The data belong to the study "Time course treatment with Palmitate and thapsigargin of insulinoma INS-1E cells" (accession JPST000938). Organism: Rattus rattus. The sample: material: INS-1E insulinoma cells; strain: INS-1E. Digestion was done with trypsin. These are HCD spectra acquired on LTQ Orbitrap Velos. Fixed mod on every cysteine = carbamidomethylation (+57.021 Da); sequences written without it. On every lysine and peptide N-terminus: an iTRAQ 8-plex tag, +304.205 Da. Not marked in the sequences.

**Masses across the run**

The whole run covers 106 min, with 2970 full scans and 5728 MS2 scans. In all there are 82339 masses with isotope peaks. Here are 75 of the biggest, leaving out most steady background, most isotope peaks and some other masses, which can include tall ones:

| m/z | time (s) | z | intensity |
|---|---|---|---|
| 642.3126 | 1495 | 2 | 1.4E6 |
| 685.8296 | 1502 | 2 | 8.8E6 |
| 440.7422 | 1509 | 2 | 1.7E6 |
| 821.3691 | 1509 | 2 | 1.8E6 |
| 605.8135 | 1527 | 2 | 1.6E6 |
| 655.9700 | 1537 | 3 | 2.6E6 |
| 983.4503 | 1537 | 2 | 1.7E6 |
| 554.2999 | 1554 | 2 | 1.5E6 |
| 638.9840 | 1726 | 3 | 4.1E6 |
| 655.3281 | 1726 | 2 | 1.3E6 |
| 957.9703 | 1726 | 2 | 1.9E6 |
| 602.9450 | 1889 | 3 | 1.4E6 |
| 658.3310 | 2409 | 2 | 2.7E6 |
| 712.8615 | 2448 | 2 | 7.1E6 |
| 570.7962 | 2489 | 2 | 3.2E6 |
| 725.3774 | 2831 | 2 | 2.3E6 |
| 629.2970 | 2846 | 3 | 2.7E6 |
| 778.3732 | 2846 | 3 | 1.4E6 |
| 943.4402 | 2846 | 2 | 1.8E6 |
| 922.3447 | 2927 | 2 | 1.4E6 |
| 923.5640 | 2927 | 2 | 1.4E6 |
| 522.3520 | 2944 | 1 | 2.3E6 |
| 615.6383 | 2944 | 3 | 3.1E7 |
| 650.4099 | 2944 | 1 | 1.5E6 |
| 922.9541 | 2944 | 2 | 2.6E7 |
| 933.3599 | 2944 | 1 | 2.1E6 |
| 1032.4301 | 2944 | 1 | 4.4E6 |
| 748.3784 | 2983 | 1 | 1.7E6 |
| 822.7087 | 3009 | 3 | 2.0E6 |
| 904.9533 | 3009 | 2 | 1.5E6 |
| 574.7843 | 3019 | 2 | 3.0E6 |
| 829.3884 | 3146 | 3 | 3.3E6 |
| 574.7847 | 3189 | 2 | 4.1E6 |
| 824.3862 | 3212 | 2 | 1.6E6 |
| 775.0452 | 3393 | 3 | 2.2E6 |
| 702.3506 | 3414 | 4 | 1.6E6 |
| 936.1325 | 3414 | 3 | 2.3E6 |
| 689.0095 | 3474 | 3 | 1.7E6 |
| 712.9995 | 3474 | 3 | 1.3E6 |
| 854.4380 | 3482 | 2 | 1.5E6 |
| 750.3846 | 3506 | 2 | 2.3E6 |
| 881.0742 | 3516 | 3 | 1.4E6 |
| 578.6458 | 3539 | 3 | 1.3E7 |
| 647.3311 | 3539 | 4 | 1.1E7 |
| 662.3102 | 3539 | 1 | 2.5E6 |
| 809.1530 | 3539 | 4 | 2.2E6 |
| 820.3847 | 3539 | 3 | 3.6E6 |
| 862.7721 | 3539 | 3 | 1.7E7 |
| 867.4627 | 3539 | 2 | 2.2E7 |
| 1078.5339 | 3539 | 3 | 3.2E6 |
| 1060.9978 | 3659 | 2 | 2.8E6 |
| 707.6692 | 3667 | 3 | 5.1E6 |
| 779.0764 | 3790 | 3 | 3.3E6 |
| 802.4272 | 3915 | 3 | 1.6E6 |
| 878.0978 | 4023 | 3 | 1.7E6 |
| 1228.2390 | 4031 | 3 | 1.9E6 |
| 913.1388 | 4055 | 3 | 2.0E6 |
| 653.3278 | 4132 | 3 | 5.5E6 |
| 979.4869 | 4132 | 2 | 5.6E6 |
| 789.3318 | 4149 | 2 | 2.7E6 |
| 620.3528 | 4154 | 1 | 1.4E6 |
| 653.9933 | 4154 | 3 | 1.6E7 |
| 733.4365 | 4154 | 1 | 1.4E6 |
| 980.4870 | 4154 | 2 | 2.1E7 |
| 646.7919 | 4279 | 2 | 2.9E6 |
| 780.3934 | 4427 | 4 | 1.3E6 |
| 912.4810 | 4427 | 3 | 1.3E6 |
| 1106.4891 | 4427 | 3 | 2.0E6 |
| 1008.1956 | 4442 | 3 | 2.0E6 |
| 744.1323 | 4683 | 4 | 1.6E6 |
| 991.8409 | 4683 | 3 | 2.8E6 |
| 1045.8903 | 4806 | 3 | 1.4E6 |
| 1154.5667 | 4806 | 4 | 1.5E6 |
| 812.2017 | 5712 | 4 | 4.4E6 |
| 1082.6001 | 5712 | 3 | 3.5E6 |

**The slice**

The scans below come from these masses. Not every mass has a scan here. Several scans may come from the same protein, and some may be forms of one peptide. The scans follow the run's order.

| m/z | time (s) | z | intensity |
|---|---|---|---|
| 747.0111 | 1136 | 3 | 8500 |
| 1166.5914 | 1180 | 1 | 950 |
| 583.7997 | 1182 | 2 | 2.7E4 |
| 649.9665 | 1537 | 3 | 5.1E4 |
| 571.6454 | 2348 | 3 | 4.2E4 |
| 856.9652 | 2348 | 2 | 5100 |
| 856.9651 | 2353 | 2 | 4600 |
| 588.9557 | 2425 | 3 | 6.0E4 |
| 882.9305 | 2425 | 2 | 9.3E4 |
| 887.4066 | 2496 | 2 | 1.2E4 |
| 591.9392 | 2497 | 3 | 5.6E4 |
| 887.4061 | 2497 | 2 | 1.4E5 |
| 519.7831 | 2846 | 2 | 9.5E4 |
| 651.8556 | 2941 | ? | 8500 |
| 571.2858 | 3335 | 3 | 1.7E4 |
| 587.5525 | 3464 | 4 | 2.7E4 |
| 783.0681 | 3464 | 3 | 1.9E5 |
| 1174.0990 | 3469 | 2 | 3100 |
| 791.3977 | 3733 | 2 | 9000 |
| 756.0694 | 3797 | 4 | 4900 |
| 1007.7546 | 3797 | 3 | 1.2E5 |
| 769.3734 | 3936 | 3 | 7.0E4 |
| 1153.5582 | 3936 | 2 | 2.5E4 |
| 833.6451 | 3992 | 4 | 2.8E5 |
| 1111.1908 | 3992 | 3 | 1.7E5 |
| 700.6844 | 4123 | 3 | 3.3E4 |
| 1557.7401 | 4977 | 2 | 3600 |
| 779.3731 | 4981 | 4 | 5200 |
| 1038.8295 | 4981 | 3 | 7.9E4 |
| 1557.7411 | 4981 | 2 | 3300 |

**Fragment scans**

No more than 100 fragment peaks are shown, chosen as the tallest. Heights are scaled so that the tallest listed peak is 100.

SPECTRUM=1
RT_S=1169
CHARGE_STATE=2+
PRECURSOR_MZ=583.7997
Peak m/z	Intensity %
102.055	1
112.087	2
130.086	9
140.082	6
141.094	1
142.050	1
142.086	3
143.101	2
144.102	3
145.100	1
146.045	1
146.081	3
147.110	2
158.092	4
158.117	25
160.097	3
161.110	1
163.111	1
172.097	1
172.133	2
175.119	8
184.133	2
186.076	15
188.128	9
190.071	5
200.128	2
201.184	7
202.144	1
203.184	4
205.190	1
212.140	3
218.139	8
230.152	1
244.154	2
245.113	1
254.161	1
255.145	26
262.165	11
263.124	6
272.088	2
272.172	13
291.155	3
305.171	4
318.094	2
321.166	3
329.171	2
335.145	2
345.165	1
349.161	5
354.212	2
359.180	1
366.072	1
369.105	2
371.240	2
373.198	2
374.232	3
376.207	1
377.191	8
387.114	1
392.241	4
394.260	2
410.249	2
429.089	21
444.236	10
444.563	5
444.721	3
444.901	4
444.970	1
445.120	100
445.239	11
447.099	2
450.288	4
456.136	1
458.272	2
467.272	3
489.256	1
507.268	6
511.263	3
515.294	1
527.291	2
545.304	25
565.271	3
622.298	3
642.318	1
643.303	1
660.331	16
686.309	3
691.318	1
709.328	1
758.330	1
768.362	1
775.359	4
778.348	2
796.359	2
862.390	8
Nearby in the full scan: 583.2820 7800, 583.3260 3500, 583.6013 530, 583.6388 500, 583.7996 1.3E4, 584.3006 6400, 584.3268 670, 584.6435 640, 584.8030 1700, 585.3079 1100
Peaks accounted for:
- y1 +R, 175.119
- y2 +P, 272.172
- y3 +V, 371.240
- y4 +S, 458.272
- y5 +S, 545.304
- y6 +D, 660.331
- y7 +N[Deamidated], 775.359
- b1 +S, 392.241
- b2 +N[Deamidated], 507.268
- b3 +D, 622.298
- b4 +S, 709.328
- b5 +S, 796.359
- y1-NH3, 158.092
- y2-H2O, 254.161
- y2-NH3, 255.145
- y3-NH3, 354.212
- y5-H2O, 527.291
- y6-H2O, 642.318
- y6-NH3, 643.303
- y7-NH3, 758.330
- b2-H2O, 489.256
- b4-H2O, 691.318
- b5-H2O, 778.348
- a5, 768.362
- internal N[Deamidated]DS, 318.094
- imm R-NH3, 112.087
Possible identities:
- SN[Deamidated]DSSVPR (very strong)

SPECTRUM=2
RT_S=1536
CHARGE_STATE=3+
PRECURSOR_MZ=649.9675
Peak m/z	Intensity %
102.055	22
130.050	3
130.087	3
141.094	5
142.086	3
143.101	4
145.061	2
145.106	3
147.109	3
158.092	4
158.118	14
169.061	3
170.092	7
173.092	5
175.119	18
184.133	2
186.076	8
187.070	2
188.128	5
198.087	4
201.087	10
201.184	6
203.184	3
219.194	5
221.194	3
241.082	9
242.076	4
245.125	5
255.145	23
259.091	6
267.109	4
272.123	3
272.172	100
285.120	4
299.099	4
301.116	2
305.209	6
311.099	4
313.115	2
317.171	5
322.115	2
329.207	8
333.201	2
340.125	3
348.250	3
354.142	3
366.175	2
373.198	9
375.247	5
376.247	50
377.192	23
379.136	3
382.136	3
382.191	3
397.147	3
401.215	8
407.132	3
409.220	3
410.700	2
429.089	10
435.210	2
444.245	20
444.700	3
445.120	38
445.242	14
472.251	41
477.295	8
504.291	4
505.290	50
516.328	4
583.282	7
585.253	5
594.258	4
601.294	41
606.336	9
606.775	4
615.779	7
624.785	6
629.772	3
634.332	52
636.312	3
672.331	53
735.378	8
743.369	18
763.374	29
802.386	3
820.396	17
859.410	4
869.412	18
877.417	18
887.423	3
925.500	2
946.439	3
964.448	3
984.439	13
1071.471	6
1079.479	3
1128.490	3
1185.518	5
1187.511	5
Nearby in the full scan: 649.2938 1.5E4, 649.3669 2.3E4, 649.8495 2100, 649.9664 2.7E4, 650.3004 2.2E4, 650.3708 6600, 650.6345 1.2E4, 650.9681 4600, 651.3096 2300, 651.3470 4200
Peaks accounted for:
- y1 +R, 175.119
- y2 +P, 272.172
- y3 +E, 401.215
- y4 +A, 472.251
- y5 +E, 601.294
- y6 +A, 672.331
- y7 +A, 743.369
- y9 +GS[Dehydrated], 869.412
- y9++, 435.210
- y10 +D, 984.439
- y11 +S, 1071.471
- y12 +G, 1128.490
- y13 +G, 1185.518
- b1 +A, 376.247
- b2 +E, 505.290
- b3 +E, 634.332
- b4 +E, 763.374
- b5 +G, 820.396
- b6 +G, 877.417
- b7 +S, 964.448
- b8 +D, 1079.479
- y1-NH3, 158.092
- y2-NH3, 255.145
- y5-H2O, 583.282
- b5-H2O, 802.386
- b6-H2O, 859.410
- b7-H2O, 946.439
- b10-H2O, 1187.511
- a1, 348.250
- a2, 477.295
- a3, 606.336
- a4, 735.378
- internal GS, 145.061
- internal EG-H2O, 169.061
- internal AE-CO, 173.092
- internal EG, 187.070
- internal GS[Dehydrated]A, 198.087
- internal AE, 201.087
- internal EE-H2O, 241.082
- internal DGS[Dehydrated], 242.076
- internal EE, 259.091
- internal AAE, 272.123
- internal DGS[Dehydrated]A, 313.115
- imm E, 102.055
- whole tag, 305.209
Possible identities:
- AEEEGGSDGS[Dehydrated]AAEAEPR (moderate)

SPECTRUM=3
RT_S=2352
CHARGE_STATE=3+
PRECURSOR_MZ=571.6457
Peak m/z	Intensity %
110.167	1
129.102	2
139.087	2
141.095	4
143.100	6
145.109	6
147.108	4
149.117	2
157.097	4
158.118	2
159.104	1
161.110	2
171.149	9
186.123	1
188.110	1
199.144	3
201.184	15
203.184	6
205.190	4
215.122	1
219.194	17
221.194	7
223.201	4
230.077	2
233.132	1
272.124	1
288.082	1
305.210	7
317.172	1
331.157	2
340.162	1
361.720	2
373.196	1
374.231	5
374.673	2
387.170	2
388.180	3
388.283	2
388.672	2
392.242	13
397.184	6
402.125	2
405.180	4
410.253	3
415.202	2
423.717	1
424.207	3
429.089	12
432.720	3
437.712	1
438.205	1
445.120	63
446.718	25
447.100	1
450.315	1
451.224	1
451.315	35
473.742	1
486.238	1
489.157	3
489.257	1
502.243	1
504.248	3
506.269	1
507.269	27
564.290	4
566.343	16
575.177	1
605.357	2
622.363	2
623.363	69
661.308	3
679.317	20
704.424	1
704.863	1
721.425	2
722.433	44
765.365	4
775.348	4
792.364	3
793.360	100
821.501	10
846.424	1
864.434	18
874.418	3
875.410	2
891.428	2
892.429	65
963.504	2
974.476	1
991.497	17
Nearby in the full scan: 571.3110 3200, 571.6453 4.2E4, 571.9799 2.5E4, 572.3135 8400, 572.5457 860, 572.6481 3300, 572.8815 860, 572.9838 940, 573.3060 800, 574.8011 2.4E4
Peaks accounted for:
- y1 +K, 451.315
- y2 +D, 566.343
- y3 +G, 623.363
- y4 +V, 722.433
- y4++, 361.720
- y5 +V, 821.501
- b1 +S, 392.242
- b2 +N[Deamidated], 507.269
- b3 +G, 564.290
- b4 +D, 679.317
- b5 +N, 793.360
- b6 +V, 892.429
- b7 +V, 991.497
- y3-H2O, 605.357
- y4-H2O, 704.424
- b2-H2O, 489.257
- b4-H2O, 661.308
- b5-H2O, 775.348
- b6-H2O, 874.418
- b7-NH3, 974.476
- a5, 765.365
- a6, 864.434
- a7, 963.504
- internal VG-CO, 129.102
- internal VG, 157.097
- internal VV-CO, 171.149
- internal VV, 199.144
- internal DN, 230.077
- internal VGD, 272.124
- internal N[Deamidated]GD, 288.082
- internal N[Deamidated]GDN, 402.125
- whole tag, 305.210
- b6-H2O isotope, 875.410
Possible identities:
- SN[Deamidated]GDNVVVGDK (very strong)

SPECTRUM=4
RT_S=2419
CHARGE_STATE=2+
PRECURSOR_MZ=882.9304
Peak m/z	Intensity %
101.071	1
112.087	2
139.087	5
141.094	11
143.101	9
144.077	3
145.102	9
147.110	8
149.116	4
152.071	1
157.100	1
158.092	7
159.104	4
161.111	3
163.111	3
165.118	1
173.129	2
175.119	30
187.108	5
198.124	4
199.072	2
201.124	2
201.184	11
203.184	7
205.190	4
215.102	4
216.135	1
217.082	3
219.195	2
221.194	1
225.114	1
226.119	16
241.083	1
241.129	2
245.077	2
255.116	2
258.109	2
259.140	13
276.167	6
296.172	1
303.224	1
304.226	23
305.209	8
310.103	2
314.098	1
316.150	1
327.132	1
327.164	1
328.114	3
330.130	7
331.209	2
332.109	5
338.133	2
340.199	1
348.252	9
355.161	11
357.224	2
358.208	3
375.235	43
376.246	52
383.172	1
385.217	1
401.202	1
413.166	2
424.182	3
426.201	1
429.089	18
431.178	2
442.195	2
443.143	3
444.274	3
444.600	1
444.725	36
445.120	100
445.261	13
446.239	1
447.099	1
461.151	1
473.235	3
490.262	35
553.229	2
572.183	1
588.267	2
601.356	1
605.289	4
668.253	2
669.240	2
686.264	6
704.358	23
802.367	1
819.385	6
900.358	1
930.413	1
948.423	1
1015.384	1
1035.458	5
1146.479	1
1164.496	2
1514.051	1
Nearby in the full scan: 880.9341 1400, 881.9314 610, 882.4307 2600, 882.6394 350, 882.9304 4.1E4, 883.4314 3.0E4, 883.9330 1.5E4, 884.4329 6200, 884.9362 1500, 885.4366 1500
Peaks accounted for:
- y1 +R, 175.119
- y2 +T, 276.167
- y3 +V, 375.235
- y4 +D, 490.262
- y5 +D, 605.289
- y6 +V, 704.358
- y7 +D, 819.385
- y8 +E, 948.423
- y9 +S, 1035.458
- y10 +E, 1164.496
- b1 +A, 376.246
- b3 +PQ, 601.356
- y1-NH3, 158.092
- y2-NH3, 259.140
- y3-H2O, 357.224
- y3-NH3, 358.208
- y4-NH3, 473.235
- y5-NH3, 588.267
- y8-H2O, 930.413
- a1, 348.252
- internal SED-H2O, 314.098
- internal DVT, 316.150
- internal DVD, 330.130
- internal SED, 332.109
- internal PQE, 355.161
- internal SEDV, 431.178
- internal PQES, 442.195
- internal ESED, 461.151
- internal PQESED, 686.264
- imm Q, 101.071
- imm R-NH3, 112.087
- whole tag, 305.209
Possible identities:
- APQESEDVDDVTR (very strong)

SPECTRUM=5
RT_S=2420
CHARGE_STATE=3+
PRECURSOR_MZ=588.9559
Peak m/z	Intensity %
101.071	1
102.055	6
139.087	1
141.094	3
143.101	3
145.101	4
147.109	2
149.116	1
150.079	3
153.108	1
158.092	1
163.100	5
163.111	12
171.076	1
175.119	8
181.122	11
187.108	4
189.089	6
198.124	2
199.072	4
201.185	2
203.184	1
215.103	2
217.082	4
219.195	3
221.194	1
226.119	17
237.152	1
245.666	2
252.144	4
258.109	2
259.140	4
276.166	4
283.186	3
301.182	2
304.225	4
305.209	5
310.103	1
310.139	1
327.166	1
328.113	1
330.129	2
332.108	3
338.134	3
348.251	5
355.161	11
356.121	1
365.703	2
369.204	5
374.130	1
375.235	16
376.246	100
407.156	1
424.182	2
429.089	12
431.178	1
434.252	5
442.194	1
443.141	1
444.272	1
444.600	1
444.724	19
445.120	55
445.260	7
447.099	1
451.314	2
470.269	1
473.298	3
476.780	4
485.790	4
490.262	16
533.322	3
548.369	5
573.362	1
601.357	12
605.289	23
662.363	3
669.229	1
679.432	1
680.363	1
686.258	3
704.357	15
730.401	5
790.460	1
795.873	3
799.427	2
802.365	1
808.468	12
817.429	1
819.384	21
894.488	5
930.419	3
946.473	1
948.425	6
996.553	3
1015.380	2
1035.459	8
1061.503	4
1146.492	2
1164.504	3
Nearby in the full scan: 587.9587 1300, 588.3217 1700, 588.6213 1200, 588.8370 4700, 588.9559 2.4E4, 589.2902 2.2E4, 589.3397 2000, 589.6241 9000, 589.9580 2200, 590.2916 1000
The same neutral mass as scan 4, in a different charge state and at about the same time. Recurring here: that scan's y3, y4, y5, y6, y7, y8, y9 and y10.
Peaks accounted for:
- y1 +R, 175.119
- y2 +T, 276.166
- y3 +V, 375.235
- y4 +D, 490.262
- y5 +D, 605.289
- y6 +V, 704.357
- y7 +D, 819.384
- y8 +E, 948.425
- y9 +S, 1035.459
- y10 +E, 1164.504
- b1 +A, 376.246
- b2 +P, 473.298
- b3 +Q, 601.357
- b4 +E, 730.401
- b5 +S, 817.429
- b6 +E, 946.473
- b7 +D, 1061.503
- y1-NH3, 158.092
- y2-NH3, 259.140
- y7-NH3, 802.365
- y8-H2O, 930.419
- y10-H2O, 1146.492
- b5-H2O, 799.427
- a1, 348.251
- a3, 573.362
- internal DV-CO, 187.108
- internal ES-CO, 189.089
- internal PQ-CO, 198.124
- internal ES-H2O, 199.072
- internal DV, 215.103
- internal ES, 217.082
- internal PQ, 226.119
- internal QE, 258.109
- internal DVD, 330.129
- internal SED, 332.108
- internal PQE, 355.161
- internal SEDV, 431.178
- internal PQES, 442.194
- internal PQESED, 686.258
- imm Q, 101.071
- imm E, 102.055
- whole tag, 305.209
Possible identities:
- APQESEDVDDVTR (very strong)

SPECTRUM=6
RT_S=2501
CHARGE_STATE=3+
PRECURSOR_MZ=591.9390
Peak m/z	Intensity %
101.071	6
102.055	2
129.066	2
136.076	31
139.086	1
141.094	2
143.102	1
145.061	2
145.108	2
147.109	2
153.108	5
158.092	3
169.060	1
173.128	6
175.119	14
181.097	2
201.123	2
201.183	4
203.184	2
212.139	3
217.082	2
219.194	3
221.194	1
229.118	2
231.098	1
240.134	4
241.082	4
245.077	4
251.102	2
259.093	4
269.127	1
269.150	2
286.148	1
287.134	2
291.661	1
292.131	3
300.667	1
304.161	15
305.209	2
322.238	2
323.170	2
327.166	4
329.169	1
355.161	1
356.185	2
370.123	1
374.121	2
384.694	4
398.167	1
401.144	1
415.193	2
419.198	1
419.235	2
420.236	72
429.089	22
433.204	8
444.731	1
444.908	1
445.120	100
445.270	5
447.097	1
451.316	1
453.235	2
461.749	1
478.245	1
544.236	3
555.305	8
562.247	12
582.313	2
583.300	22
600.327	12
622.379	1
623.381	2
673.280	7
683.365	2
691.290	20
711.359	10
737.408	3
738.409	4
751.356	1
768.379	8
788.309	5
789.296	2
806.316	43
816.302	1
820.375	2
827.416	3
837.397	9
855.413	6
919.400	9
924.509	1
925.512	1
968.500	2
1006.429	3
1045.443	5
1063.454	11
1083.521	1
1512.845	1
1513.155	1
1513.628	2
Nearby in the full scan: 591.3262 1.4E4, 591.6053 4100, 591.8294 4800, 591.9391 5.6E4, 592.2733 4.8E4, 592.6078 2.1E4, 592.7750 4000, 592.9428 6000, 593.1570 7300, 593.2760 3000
Peaks accounted for:
- y1 +R, 175.119
- y2 +E, 304.161
- y3 +E, 433.204
- y4 +E, 562.247
- y5 +E, 691.290
- y6 +D, 806.316
- y7 +L, 919.400
- y8 +S, 1006.429
- y9 +G, 1063.454
- y9+++, 355.161
- b1 +D, 420.236
- b2 +Y, 583.300
- b3 +Q, 711.359
- b4 +G, 768.379
- b5 +S, 855.413
- b6 +L, 968.500
- b7 +D, 1083.521
- y1-NH3, 158.092
- y2-H2O, 286.148
- y2-NH3, 287.134
- y3-H2O, 415.193
- y4-H2O, 544.236
- y5-H2O, 673.280
- y6-H2O, 788.309
- y6-NH3, 789.296
- y9-H2O, 1045.443
- b4-NH3, 751.356
- b5-H2O, 837.397
- a2, 555.305
- a3, 683.365
- a5, 827.416
- internal GS, 145.061
- internal SL-CO, 173.128
- internal SL, 201.123
- internal DE-CO, 217.082
- internal LD, 229.118
- internal EE-CO, 231.098
- internal EE-H2O, 241.082
- internal DE, 245.077
- internal EE, 259.093
- internal YQ, 292.131
- internal DEE, 374.121
- imm Q, 101.071
- imm E, 102.055
- imm Y, 136.076
- whole tag, 305.209
Possible identities:
- DYQGSLDEEEER (very strong)

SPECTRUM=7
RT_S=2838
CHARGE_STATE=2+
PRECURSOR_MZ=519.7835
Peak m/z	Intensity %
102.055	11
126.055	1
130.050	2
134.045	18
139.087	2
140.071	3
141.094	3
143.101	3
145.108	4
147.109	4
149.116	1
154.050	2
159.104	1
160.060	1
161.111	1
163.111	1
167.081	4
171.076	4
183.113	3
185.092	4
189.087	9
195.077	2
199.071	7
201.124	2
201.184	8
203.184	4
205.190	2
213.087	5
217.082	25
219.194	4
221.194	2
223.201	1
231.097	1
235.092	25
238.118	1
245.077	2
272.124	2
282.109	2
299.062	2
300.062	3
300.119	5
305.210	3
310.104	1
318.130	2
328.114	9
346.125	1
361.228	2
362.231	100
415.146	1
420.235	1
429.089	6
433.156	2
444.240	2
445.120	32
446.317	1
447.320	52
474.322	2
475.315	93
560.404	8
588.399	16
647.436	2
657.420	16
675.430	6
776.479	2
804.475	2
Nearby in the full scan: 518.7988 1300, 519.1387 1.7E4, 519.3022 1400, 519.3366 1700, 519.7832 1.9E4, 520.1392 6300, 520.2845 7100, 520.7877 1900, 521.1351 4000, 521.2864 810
Peaks accounted for:
- y1 +D, 134.045
- y2 +T, 235.092
- b1 +G, 362.231
- b2 +L, 475.315
- b3 +I, 588.399
- b4 +S, 675.430
- b5 +E, 804.475
- y2-H2O, 217.082
- y3-H2O, 346.125
- y4-H2O, 433.156
- b4-H2O, 657.420
- a2, 447.320
- a3, 560.404
- a4, 647.436
- a5, 776.479
- internal IS-H2O, 183.113
- internal IS, 201.124
- internal ET-H2O, 213.087
- internal ET, 231.097
- internal SET-H2O, 300.119
- internal SET, 318.130
- imm E, 102.055
- whole tag, 305.210
Possible identities:
- GLISETD (strong)

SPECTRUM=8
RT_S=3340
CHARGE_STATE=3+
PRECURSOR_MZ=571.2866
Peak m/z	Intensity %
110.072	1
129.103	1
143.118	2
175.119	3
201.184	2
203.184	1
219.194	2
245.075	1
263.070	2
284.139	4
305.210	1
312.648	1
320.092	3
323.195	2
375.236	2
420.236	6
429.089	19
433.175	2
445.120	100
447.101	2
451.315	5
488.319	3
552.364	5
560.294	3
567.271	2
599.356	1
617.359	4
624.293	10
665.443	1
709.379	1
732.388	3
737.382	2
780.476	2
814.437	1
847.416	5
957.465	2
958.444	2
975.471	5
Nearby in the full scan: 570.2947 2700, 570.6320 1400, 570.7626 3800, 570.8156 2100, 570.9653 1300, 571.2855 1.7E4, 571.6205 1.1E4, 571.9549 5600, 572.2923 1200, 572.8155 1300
Peaks accounted for:
- y1 +R, 175.119
- y3 +SL, 375.236
- y4 +L, 488.319
- y5 +E, 617.359
- y6 +D, 732.388
- y7 +D, 847.416
- y8 +Q, 975.471
- b1 +D, 420.236
- b2 +M[Oxidation], 567.271
- b3 +G, 624.293
- b4 +I, 737.382
- y5-H2O, 599.356
- y8-H2O, 957.465
- y8-NH3, 958.444
- b3-CH4SO, 560.294
- a4, 709.379
- whole tag, 305.210
Possible identities:
- DM[Oxidation]GIQDDELSLR (very strong)

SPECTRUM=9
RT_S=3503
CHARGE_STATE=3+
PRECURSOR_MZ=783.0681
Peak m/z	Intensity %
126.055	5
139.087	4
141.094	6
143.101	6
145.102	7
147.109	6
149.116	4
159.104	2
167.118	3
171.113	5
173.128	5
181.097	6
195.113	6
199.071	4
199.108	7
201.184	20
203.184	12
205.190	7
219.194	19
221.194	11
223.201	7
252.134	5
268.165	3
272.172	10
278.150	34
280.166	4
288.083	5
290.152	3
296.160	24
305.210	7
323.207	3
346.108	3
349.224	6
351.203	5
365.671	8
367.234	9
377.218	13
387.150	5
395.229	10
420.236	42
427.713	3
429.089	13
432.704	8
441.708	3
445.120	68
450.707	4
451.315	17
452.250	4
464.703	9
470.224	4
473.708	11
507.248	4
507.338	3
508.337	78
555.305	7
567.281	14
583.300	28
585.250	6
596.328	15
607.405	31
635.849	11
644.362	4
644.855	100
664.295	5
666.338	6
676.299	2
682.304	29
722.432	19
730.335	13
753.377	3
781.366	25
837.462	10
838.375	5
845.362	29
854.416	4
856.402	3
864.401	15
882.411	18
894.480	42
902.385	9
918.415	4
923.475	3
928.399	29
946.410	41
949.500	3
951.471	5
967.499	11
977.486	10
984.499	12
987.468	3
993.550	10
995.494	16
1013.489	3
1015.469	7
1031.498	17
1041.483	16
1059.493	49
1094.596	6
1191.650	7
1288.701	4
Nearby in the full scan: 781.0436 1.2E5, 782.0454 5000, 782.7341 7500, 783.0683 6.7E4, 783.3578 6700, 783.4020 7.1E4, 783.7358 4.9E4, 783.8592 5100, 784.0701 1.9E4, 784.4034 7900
Peaks accounted for:
- y1 +K, 451.315
- y2 +G, 508.337
- y3 +V, 607.405
- y4 +D, 722.432
- y5 +D, 837.462
- y6 +G, 894.480
- y7 +V, 993.550
- y8 +T, 1094.596
- y9 +P, 1191.650
- y9++, 596.328
- y10 +P, 1288.701
- y10++, 644.855
- b1 +D, 420.236
- b2 +Y, 583.300
- b3 +M[Oxidation], 730.335
- b4 +D, 845.362
- b5 +T, 946.410
- b6 +L, 1059.493
- y10-H2O++, 635.849
- b3-CH4SO, 666.338
- b4-CH4SO, 781.366
- b5-CH4SO, 882.411
- b5-H2O, 928.399
- b6-CH4SO, 995.494
- b6-H2O, 1041.483
- a2, 555.305
- a5, 918.415
- a6, 1031.498
- internal PP-CO, 167.118
- internal PT-CO, 171.113
- internal PT-H2O, 181.097
- internal PP, 195.113
- internal PT, 199.108
- internal PPT-H2O, 278.150
- internal GDD, 288.083
- internal PPT, 296.160
- internal VGDD, 387.150
- internal PPTV, 395.229
- internal PPTVG, 452.250
- internal PTVGD, 470.224
- internal PPTVGD, 567.281
- internal PTVGDD, 585.250
- whole tag, 305.210
Possible identities:
- DYM[Oxidation]DTLPPTVGDDVGK (very strong)

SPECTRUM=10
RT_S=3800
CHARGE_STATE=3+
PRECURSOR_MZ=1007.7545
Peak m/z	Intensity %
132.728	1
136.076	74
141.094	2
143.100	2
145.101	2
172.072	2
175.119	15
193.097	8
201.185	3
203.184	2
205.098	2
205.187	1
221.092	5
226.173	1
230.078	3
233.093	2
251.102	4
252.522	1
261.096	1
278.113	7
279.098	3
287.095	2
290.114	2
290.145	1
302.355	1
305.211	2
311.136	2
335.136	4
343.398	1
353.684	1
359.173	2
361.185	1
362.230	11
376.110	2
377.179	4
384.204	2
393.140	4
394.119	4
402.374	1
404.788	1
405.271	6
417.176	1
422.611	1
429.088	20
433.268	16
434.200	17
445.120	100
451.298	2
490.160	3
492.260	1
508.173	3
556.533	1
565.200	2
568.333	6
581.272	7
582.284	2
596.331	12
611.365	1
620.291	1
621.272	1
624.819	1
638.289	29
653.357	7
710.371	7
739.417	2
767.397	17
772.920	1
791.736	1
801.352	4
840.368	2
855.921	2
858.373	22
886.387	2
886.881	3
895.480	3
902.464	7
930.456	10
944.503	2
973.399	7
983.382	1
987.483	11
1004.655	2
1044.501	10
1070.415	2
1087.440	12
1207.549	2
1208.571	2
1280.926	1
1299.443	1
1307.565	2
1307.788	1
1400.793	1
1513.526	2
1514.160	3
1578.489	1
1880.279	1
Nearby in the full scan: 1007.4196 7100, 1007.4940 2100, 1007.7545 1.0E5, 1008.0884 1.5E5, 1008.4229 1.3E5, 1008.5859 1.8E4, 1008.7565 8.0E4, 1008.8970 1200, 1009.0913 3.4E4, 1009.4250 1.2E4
Peaks accounted for:
- y1 +R, 175.119
- y2 +D, 290.145
- y3 +S, 377.179
- y4 +G, 434.200
- y5 +F, 581.272
- y6 +G, 638.289
- y7 +Y, 801.352
- y8 +G, 858.373
- y9 +D, 973.399
- y10 +N, 1087.440
- b1 +G, 362.230
- b2 +A, 433.268
- b3 +Y, 596.331
- b4 +G, 653.357
- b5 +G, 710.371
- b6 +G, 767.397
- b7 +Y, 930.456
- b8 +G, 987.483
- b9 +G, 1044.501
- b10 +Y, 1207.549
- y3-H2O, 359.173
- y4-NH3, 417.176
- y6-H2O, 620.291
- y6-NH3, 621.272
- y6-NH3++, 311.136
- y8-H2O, 840.368
- y10-NH3, 1070.415
- a2, 405.271
- a3, 568.333
- a7, 902.464
- internal NG, 172.072
- internal YG-CO, 193.097
- internal GF, 205.098
- internal YG, 221.092
- internal ND, 230.078
- internal YD-CO, 251.102
- internal YN, 278.113
- internal YD, 279.098
- internal NDG, 287.095
- internal YNG, 335.136
- internal DYN, 393.140
- internal YDD, 394.119
- internal DDYN, 508.173
- imm Y, 136.076
- whole tag, 305.211
- y5 isotope, 582.284
- b10 isotope, 1208.571
Possible identities:
- GAYGGGYGGYDDYNGYNDGYGFGSDR (very strong)

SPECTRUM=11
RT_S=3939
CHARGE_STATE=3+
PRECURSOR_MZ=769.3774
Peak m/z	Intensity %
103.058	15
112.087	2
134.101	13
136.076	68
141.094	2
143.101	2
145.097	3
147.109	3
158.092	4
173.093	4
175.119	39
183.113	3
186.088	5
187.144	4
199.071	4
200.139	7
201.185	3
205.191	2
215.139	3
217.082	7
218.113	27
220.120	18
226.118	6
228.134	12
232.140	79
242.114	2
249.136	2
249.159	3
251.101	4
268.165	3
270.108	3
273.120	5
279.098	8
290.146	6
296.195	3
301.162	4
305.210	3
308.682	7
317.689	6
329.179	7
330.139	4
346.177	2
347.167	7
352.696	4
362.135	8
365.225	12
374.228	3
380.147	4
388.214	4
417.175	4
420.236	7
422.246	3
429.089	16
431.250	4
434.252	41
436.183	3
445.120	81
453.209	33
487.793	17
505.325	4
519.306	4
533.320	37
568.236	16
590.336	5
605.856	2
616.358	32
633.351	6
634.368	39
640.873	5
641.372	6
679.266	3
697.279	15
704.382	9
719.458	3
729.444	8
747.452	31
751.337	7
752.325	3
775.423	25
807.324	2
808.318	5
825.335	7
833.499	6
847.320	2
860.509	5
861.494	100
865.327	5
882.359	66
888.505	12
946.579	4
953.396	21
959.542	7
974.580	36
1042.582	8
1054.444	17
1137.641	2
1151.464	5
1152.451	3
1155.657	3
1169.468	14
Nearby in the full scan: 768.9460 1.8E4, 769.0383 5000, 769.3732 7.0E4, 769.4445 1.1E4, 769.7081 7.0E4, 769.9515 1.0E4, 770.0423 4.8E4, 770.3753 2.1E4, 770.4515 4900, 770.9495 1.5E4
Peaks accounted for:
- y1 +R, 175.119
- y2 +D, 290.146
- y3 +Y, 453.209
- y4 +D, 568.236
- y5 +E, 697.279
- y6 +Q, 825.335
- y7 +G, 882.359
- y8 +A, 953.396
- y9 +T, 1054.444
- y10 +D, 1169.468
- b1 +E, 434.252
- b2 +V, 533.320
- b3 +T, 634.368
- b4 +L, 747.452
- b5 +N, 861.494
- b6 +L, 974.580
- b7 +Y, 1137.641
- y1-NH3, 158.092
- y2-NH3, 273.120
- y3-NH3, 436.183
- y5-H2O, 679.266
- y6-H2O, 807.324
- y6-NH3, 808.318
- y7-NH3, 865.327
- y10-H2O, 1151.464
- y10-NH3, 1152.451
- b3-H2O, 616.358
- b4-H2O, 729.444
- a2, 505.325
- a4, 719.458
- a5, 833.499
- a6, 946.579
- internal TA-CO, 145.097
- internal TA, 173.093
- internal GQ, 186.088
- internal TL-CO, 187.144
- internal DT-H2O, 199.071
- internal LN-CO, 200.139
- internal TL, 215.139
- internal DT, 217.082
- internal LN, 228.134
- internal YD-CO, 251.101
- internal YD, 279.098
- internal TLN, 329.179
- internal YDT-H2O, 362.135
- internal YDT, 380.147
- imm R-NH3, 112.087
- imm Y, 136.076
- whole tag, 305.210
Possible identities:
- EVTLNLYDTAGQEDYDR (very strong)

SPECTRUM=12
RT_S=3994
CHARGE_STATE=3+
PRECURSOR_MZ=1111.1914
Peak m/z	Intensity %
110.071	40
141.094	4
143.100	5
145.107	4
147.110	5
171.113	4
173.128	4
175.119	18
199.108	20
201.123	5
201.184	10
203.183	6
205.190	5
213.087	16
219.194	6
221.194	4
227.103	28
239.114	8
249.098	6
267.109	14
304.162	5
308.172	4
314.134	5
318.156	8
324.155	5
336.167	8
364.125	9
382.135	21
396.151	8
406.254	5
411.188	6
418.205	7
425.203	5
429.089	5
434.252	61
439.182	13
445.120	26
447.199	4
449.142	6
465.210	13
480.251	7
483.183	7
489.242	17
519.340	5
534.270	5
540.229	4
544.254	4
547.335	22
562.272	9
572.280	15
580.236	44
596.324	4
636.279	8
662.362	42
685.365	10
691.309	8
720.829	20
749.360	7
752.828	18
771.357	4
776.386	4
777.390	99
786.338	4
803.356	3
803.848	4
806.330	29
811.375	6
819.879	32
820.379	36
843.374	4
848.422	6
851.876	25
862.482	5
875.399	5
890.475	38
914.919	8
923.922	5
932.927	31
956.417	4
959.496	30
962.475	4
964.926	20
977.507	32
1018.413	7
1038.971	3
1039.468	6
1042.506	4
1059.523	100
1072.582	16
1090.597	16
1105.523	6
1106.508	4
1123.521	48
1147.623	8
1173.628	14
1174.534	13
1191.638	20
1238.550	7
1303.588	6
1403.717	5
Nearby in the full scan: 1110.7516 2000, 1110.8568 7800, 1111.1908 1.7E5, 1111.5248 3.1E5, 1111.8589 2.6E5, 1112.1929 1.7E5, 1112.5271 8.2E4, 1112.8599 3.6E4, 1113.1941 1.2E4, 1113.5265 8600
Peaks accounted for:
- y1 +R, 175.119
- y2 +E, 304.162
- y3 +N, 418.205
- y4 +A, 489.242
- y5 +M[Oxidation], 636.279
- y6 +L, 749.360
- y9 +PNY, 1123.521
- y9++, 562.272
- y10 +D, 1238.550
- y12++ +HE, 752.828
- y13++ +T, 803.356
- y14++ +P, 851.876
- y16++ +PE, 964.926
- b1 +E, 434.252
- b2 +L, 547.335
- b3 +D, 662.362
- b4 +D, 777.390
- b5 +I, 890.475
- b6 +S, 977.507
- b7 +L, 1090.597
- b8 +T, 1191.638
- b10 +PD, 1403.717
- y5-CH4SO, 572.280
- y6-CH4SO, 685.365
- y7-CH4SO, 848.422
- y8-CH4SO, 962.475
- y9-CH4SO, 1059.523
- y9-NH3, 1106.508
- y10-CH4SO, 1174.534
- y11-CH4SO, 1303.588
- y12-CH4SO++, 720.829
- y13-CH4SO++, 771.357
- y14-CH4SO++, 819.879
- y14-NH3++, 843.374
- y16-CH4SO++, 932.927
- y16-NH3++, 956.417
- b6-H2O, 959.496
- b7-H2O, 1072.582
- b8-H2O, 1173.628
- a1, 406.254
- a2, 519.340
- a5, 862.482
- precursor-NH3+++, 1105.523
- internal TP-CO, 171.113
- internal IS-CO, 173.128
- internal TP, 199.108
- internal IS, 201.123
- internal PD, 213.087
- internal PE, 227.103
- internal TH, 239.114
- internal HE-H2O, 249.098
- internal HE, 267.109
- internal TPD, 314.134
- internal PTH-H2O, 318.156
- internal PEP, 324.155
- internal PTH, 336.167
- internal HED-H2O, 364.125
- internal HED, 382.135
- internal TPDP, 411.188
- internal PEPT, 425.203
- internal PDPE, 439.182
- internal EPTH, 465.210
- internal THED, 483.183
- internal PTHED, 580.236
- internal PEPTHE, 691.309
- imm H, 110.071
- y13++ isotope, 803.848
- y14-CH4SO++ isotope, 820.379
Possible identities:
- ELDDISLTPDPEPTHEDPNYLM[Oxidation]ANER (very strong)

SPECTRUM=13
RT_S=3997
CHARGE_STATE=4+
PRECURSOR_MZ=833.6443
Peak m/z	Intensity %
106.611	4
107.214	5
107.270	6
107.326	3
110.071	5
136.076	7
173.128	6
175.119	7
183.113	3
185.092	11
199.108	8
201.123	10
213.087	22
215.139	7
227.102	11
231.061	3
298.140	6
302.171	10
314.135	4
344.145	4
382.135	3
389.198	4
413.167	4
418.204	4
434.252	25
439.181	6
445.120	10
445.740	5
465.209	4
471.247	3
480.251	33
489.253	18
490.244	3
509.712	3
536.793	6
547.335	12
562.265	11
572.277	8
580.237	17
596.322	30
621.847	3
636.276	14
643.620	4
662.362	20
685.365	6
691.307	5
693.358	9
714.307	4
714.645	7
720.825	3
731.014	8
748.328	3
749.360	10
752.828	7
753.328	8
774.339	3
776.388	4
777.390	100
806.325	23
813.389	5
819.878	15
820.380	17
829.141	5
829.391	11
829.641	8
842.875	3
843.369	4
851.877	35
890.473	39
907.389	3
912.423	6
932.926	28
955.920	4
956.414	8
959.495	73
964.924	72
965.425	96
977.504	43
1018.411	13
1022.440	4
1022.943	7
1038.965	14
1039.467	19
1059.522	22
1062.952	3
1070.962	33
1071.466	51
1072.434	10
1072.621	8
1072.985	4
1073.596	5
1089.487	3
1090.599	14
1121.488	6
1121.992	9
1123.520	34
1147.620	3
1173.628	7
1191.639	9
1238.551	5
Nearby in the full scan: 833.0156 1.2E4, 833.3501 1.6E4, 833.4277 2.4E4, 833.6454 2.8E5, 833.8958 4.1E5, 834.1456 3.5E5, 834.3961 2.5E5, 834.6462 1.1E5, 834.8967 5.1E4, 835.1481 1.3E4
The same neutral mass as scan 12, at another charge and at about the same time. Recurring here: scan 12's y5, y6, y9, y9++, y10, y12++, y14++ and y16++.
Peaks accounted for:
- y1 +R, 175.119
- y3 +NE, 418.204
- y5 +M[Oxidation]A, 636.276
- y6 +L, 749.360
- y7 +Y, 912.423
- y9 +PN, 1123.520
- y9++, 562.265
- y10 +D, 1238.551
- y12++ +HE, 752.828
- y14++ +PT, 851.877
- y16++ +PE, 964.924
- y16+++, 643.620
- y17++ +D, 1022.440
- y18++ +P, 1070.962
- y18+++, 714.307
- y19++ +T, 1121.488
- b1 +E, 434.252
- b2 +L, 547.335
- b3 +D, 662.362
- b4 +D, 777.390
- b5 +I, 890.473
- b6 +S, 977.504
- b7 +L, 1090.599
- b8 +T, 1191.639
- y5-CH4SO, 572.277
- y6-CH4SO, 685.365
- y9-CH4SO, 1059.522
- y12-CH4SO++, 720.825
- y14-CH4SO++, 819.878
- y14-H2O++, 842.875
- y14-NH3++, 843.369
- y15-H2O++, 907.389
- y16-CH4SO++, 932.926
- y16-H2O++, 955.920
- y16-NH3++, 956.414
- y18-CH4SO++, 1038.965
- y19-CH4SO++, 1089.487
- b6-H2O, 959.495
- b8-H2O, 1173.628
- precursor-H2O++++, 829.141
- precursor-NH3++++, 829.391
- internal IS-CO, 173.128
- internal IS-H2O, 183.113
- internal PD-CO, 185.092
- internal TP, 199.108
- internal IS, 201.123
- internal PD, 213.087
- internal LT, 215.139
- internal PE, 227.102
- internal DD, 231.061
- internal SLT, 302.171
- internal TPD, 314.135
- internal LDD, 344.145
- internal HED, 382.135
- internal PDPE, 439.181
- internal EPTH, 465.209
- internal PTHED, 580.237
- internal PEPTHE, 691.307
- imm H, 110.071
- imm Y, 136.076
- y18+++ isotope, 714.645
- y12++ isotope, 753.328
- y14-CH4SO++ isotope, 820.380
- precursor-NH3++++ isotope, 829.641
- y16++ isotope, 965.425
- y17++ isotope, 1022.943
- y18-CH4SO++ isotope, 1039.467
- y18++ isotope, 1071.466
- y19++ isotope, 1121.992
Possible identities:
- ELDDISLTPDPEPTHEDPNYLM[Oxidation]ANER (very strong)

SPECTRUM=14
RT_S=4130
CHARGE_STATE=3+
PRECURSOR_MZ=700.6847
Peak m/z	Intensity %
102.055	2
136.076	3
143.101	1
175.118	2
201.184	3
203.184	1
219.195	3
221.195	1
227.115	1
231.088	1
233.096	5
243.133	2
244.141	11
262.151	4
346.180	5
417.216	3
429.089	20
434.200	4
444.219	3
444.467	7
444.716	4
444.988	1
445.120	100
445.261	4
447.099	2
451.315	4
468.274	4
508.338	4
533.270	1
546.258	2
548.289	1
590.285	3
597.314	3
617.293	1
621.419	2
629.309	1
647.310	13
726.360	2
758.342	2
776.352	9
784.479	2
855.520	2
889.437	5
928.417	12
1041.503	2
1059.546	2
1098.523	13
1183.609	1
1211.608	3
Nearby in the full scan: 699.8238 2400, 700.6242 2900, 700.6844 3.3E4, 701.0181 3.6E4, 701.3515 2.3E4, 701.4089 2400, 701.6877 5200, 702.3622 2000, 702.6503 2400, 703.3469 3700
Peaks accounted for:
- y1 +R, 175.118
- y2 +S, 262.151
- y4 +GD, 434.200
- y5 +V, 533.270
- y6 +G, 590.285
- y7 +G, 647.310
- y8 +E, 776.352
- y9 +L, 889.437
- y11 +GL, 1059.546
- b1 +Y, 468.274
- b2 +E, 597.314
- b3 +E, 726.360
- b5 +SD, 928.417
- b6 +L, 1041.503
- b7 +G, 1098.523
- b8 +L, 1211.608
- y2-H2O, 244.141
- y8-H2O, 758.342
- a8, 1183.609
- imm E, 102.055
- imm Y, 136.076
Possible identities:
- YEESDLGLLEGGVGDSR (very strong)

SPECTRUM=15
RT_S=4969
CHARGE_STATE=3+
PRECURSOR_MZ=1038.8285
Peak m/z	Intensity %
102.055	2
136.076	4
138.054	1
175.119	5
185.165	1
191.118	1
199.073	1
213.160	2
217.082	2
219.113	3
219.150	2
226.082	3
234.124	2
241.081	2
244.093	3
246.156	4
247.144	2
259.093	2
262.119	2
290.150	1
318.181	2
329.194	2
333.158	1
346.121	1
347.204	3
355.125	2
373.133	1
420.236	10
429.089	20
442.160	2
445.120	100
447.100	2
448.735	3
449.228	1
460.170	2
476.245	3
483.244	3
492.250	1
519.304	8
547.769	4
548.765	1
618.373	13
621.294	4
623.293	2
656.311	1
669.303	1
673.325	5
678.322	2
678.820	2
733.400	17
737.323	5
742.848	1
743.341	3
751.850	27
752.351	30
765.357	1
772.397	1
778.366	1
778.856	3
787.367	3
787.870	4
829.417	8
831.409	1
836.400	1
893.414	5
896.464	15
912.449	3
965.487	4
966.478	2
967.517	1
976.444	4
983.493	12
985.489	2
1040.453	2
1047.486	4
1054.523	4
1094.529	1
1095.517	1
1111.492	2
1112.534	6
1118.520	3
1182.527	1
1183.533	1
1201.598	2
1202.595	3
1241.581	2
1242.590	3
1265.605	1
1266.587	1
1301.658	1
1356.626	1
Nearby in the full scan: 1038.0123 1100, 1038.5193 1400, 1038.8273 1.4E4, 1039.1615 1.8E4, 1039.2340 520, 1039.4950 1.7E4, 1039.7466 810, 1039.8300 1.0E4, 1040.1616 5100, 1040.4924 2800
Peaks accounted for:
- y1 +R, 175.119
- y2 +A, 246.156
- y3 +T, 347.204
- y4 +E, 476.245
- y5 +M[Oxidation], 623.293
- y6 +N, 737.323
- y7 +V, 836.400
- y8 +G, 893.414
- y9 +M[Oxidation], 1040.453
- y10 +A, 1111.492
- y11 +A, 1182.527
- b1 +D, 420.236
- b2 +V, 519.304
- b3 +V, 618.373
- b4 +D, 733.400
- b5 +Y, 896.464
- b6 +S, 983.493
- b7 +E, 1112.534
- b8 +E, 1241.581
- y3-H2O, 329.194
- y6-CH4SO, 673.325
- y7-CH4SO, 772.397
- y8-CH4SO, 829.417
- y9-CH4SO, 976.444
- y10-CH4SO, 1047.486
- y11-CH4SO, 1118.520
- y12-CH4SO, 1265.605
- b6-H2O, 965.487
- b7-H2O, 1094.529
- internal FAA, 290.150
- internal VFA, 318.181
- internal NFA, 333.158
- internal SEE, 346.121
- internal EEN-H2O, 355.125
- internal EEN, 373.133
- internal SEEN, 460.170
- imm E, 102.055
- imm Y, 136.076
- b6-H2O isotope, 966.478
- b7-H2O isotope, 1095.517
- y11 isotope, 1183.533
- b8 isotope, 1242.590
Possible identities:
- DVVDYSEENFAIVFAAM[Oxidation]GVNM[Oxidation]ETAR (very strong)

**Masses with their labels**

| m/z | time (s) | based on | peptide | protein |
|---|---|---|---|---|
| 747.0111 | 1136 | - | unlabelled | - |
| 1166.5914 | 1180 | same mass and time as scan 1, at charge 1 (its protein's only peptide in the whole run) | SN[Deamidated]DSSVPR | Scfd1 (rests on one peptide) |
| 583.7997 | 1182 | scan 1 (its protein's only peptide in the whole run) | SN[Deamidated]DSSVPR | Scfd1 (rests on one peptide) |
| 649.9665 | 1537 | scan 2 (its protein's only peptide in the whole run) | AEEEGGSDGS[Dehydrated]AAEAEPR (uncertain) | Eif3b, if the peptide is right (rests on one peptide) |
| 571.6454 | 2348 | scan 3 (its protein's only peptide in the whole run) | SN[Deamidated]GDNVVVGDK | Itpr3 (rests on one peptide) |
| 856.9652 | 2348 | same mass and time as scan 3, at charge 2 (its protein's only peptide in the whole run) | SN[Deamidated]GDNVVVGDK | Itpr3 (rests on one peptide) |
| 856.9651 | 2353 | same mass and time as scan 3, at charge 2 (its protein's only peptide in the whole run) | SN[Deamidated]GDNVVVGDK | Itpr3 (rests on one peptide) |
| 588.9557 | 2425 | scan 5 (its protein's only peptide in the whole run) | APQESEDVDDVTR | Rbmx2 (rests on one peptide) |
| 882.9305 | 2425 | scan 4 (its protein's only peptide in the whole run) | APQESEDVDDVTR | Rbmx2 (rests on one peptide) |
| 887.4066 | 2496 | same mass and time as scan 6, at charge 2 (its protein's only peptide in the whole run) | DYQGSLDEEEER | Add3 (rests on one peptide) |
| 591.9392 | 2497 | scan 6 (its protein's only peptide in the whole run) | DYQGSLDEEEER | Add3 (rests on one peptide) |
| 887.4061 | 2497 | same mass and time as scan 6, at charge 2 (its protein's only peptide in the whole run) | DYQGSLDEEEER | Add3 (rests on one peptide) |
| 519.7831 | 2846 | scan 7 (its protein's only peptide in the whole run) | GLISETD | Sh3bp1 (rests on one peptide) |
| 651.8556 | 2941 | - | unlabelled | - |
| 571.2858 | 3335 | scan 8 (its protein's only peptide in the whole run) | DM[Oxidation]GIQDDELSLR | Ubl7 (rests on one peptide) |
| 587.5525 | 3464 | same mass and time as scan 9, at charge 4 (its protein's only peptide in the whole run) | DYM[Oxidation]DTLPPTVGDDVGK | Cpsf6 (rests on one peptide) |
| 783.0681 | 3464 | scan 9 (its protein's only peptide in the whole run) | DYM[Oxidation]DTLPPTVGDDVGK | Cpsf6 (rests on one peptide) |
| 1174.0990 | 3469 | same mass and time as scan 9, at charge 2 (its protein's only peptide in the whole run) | DYM[Oxidation]DTLPPTVGDDVGK | Cpsf6 (rests on one peptide) |
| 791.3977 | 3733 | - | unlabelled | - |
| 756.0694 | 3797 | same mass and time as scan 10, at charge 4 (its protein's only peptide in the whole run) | GAYGGGYGGYDDYNGYNDGYGFGSDR | Hnrnph1 (rests on one peptide) |
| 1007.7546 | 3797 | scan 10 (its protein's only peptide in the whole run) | GAYGGGYGGYDDYNGYNDGYGFGSDR | Hnrnph1 (rests on one peptide) |
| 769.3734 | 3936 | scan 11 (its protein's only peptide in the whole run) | EVTLNLYDTAGQEDYDR | Rhof (rests on one peptide) |
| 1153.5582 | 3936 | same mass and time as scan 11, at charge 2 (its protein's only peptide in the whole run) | EVTLNLYDTAGQEDYDR | Rhof (rests on one peptide) |
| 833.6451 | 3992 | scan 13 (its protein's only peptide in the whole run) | ELDDISLTPDPEPTHEDPNYLM[Oxidation]ANER | Rufy3 (rests on one peptide) |
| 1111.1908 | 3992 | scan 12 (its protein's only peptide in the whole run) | ELDDISLTPDPEPTHEDPNYLM[Oxidation]ANER | Rufy3 (rests on one peptide) |
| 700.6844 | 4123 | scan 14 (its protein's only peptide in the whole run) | YEESDLGLLEGGVGDSR | Setd3 (rests on one peptide) |
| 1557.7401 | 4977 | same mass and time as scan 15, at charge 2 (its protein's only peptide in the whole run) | DVVDYSEENFAIVFAAM[Oxidation]GVNM[Oxidation]ETAR | Atp6v1b2 (rests on one peptide) |
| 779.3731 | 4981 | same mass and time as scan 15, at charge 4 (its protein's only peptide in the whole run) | DVVDYSEENFAIVFAAM[Oxidation]GVNM[Oxidation]ETAR | Atp6v1b2 (rests on one peptide) |
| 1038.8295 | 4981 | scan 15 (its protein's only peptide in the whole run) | DVVDYSEENFAIVFAAM[Oxidation]GVNM[Oxidation]ETAR | Atp6v1b2 (rests on one peptide) |
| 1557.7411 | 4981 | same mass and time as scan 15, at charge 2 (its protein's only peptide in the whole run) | DVVDYSEENFAIVFAAM[Oxidation]GVNM[Oxidation]ETAR | Atp6v1b2 (rests on one peptide) |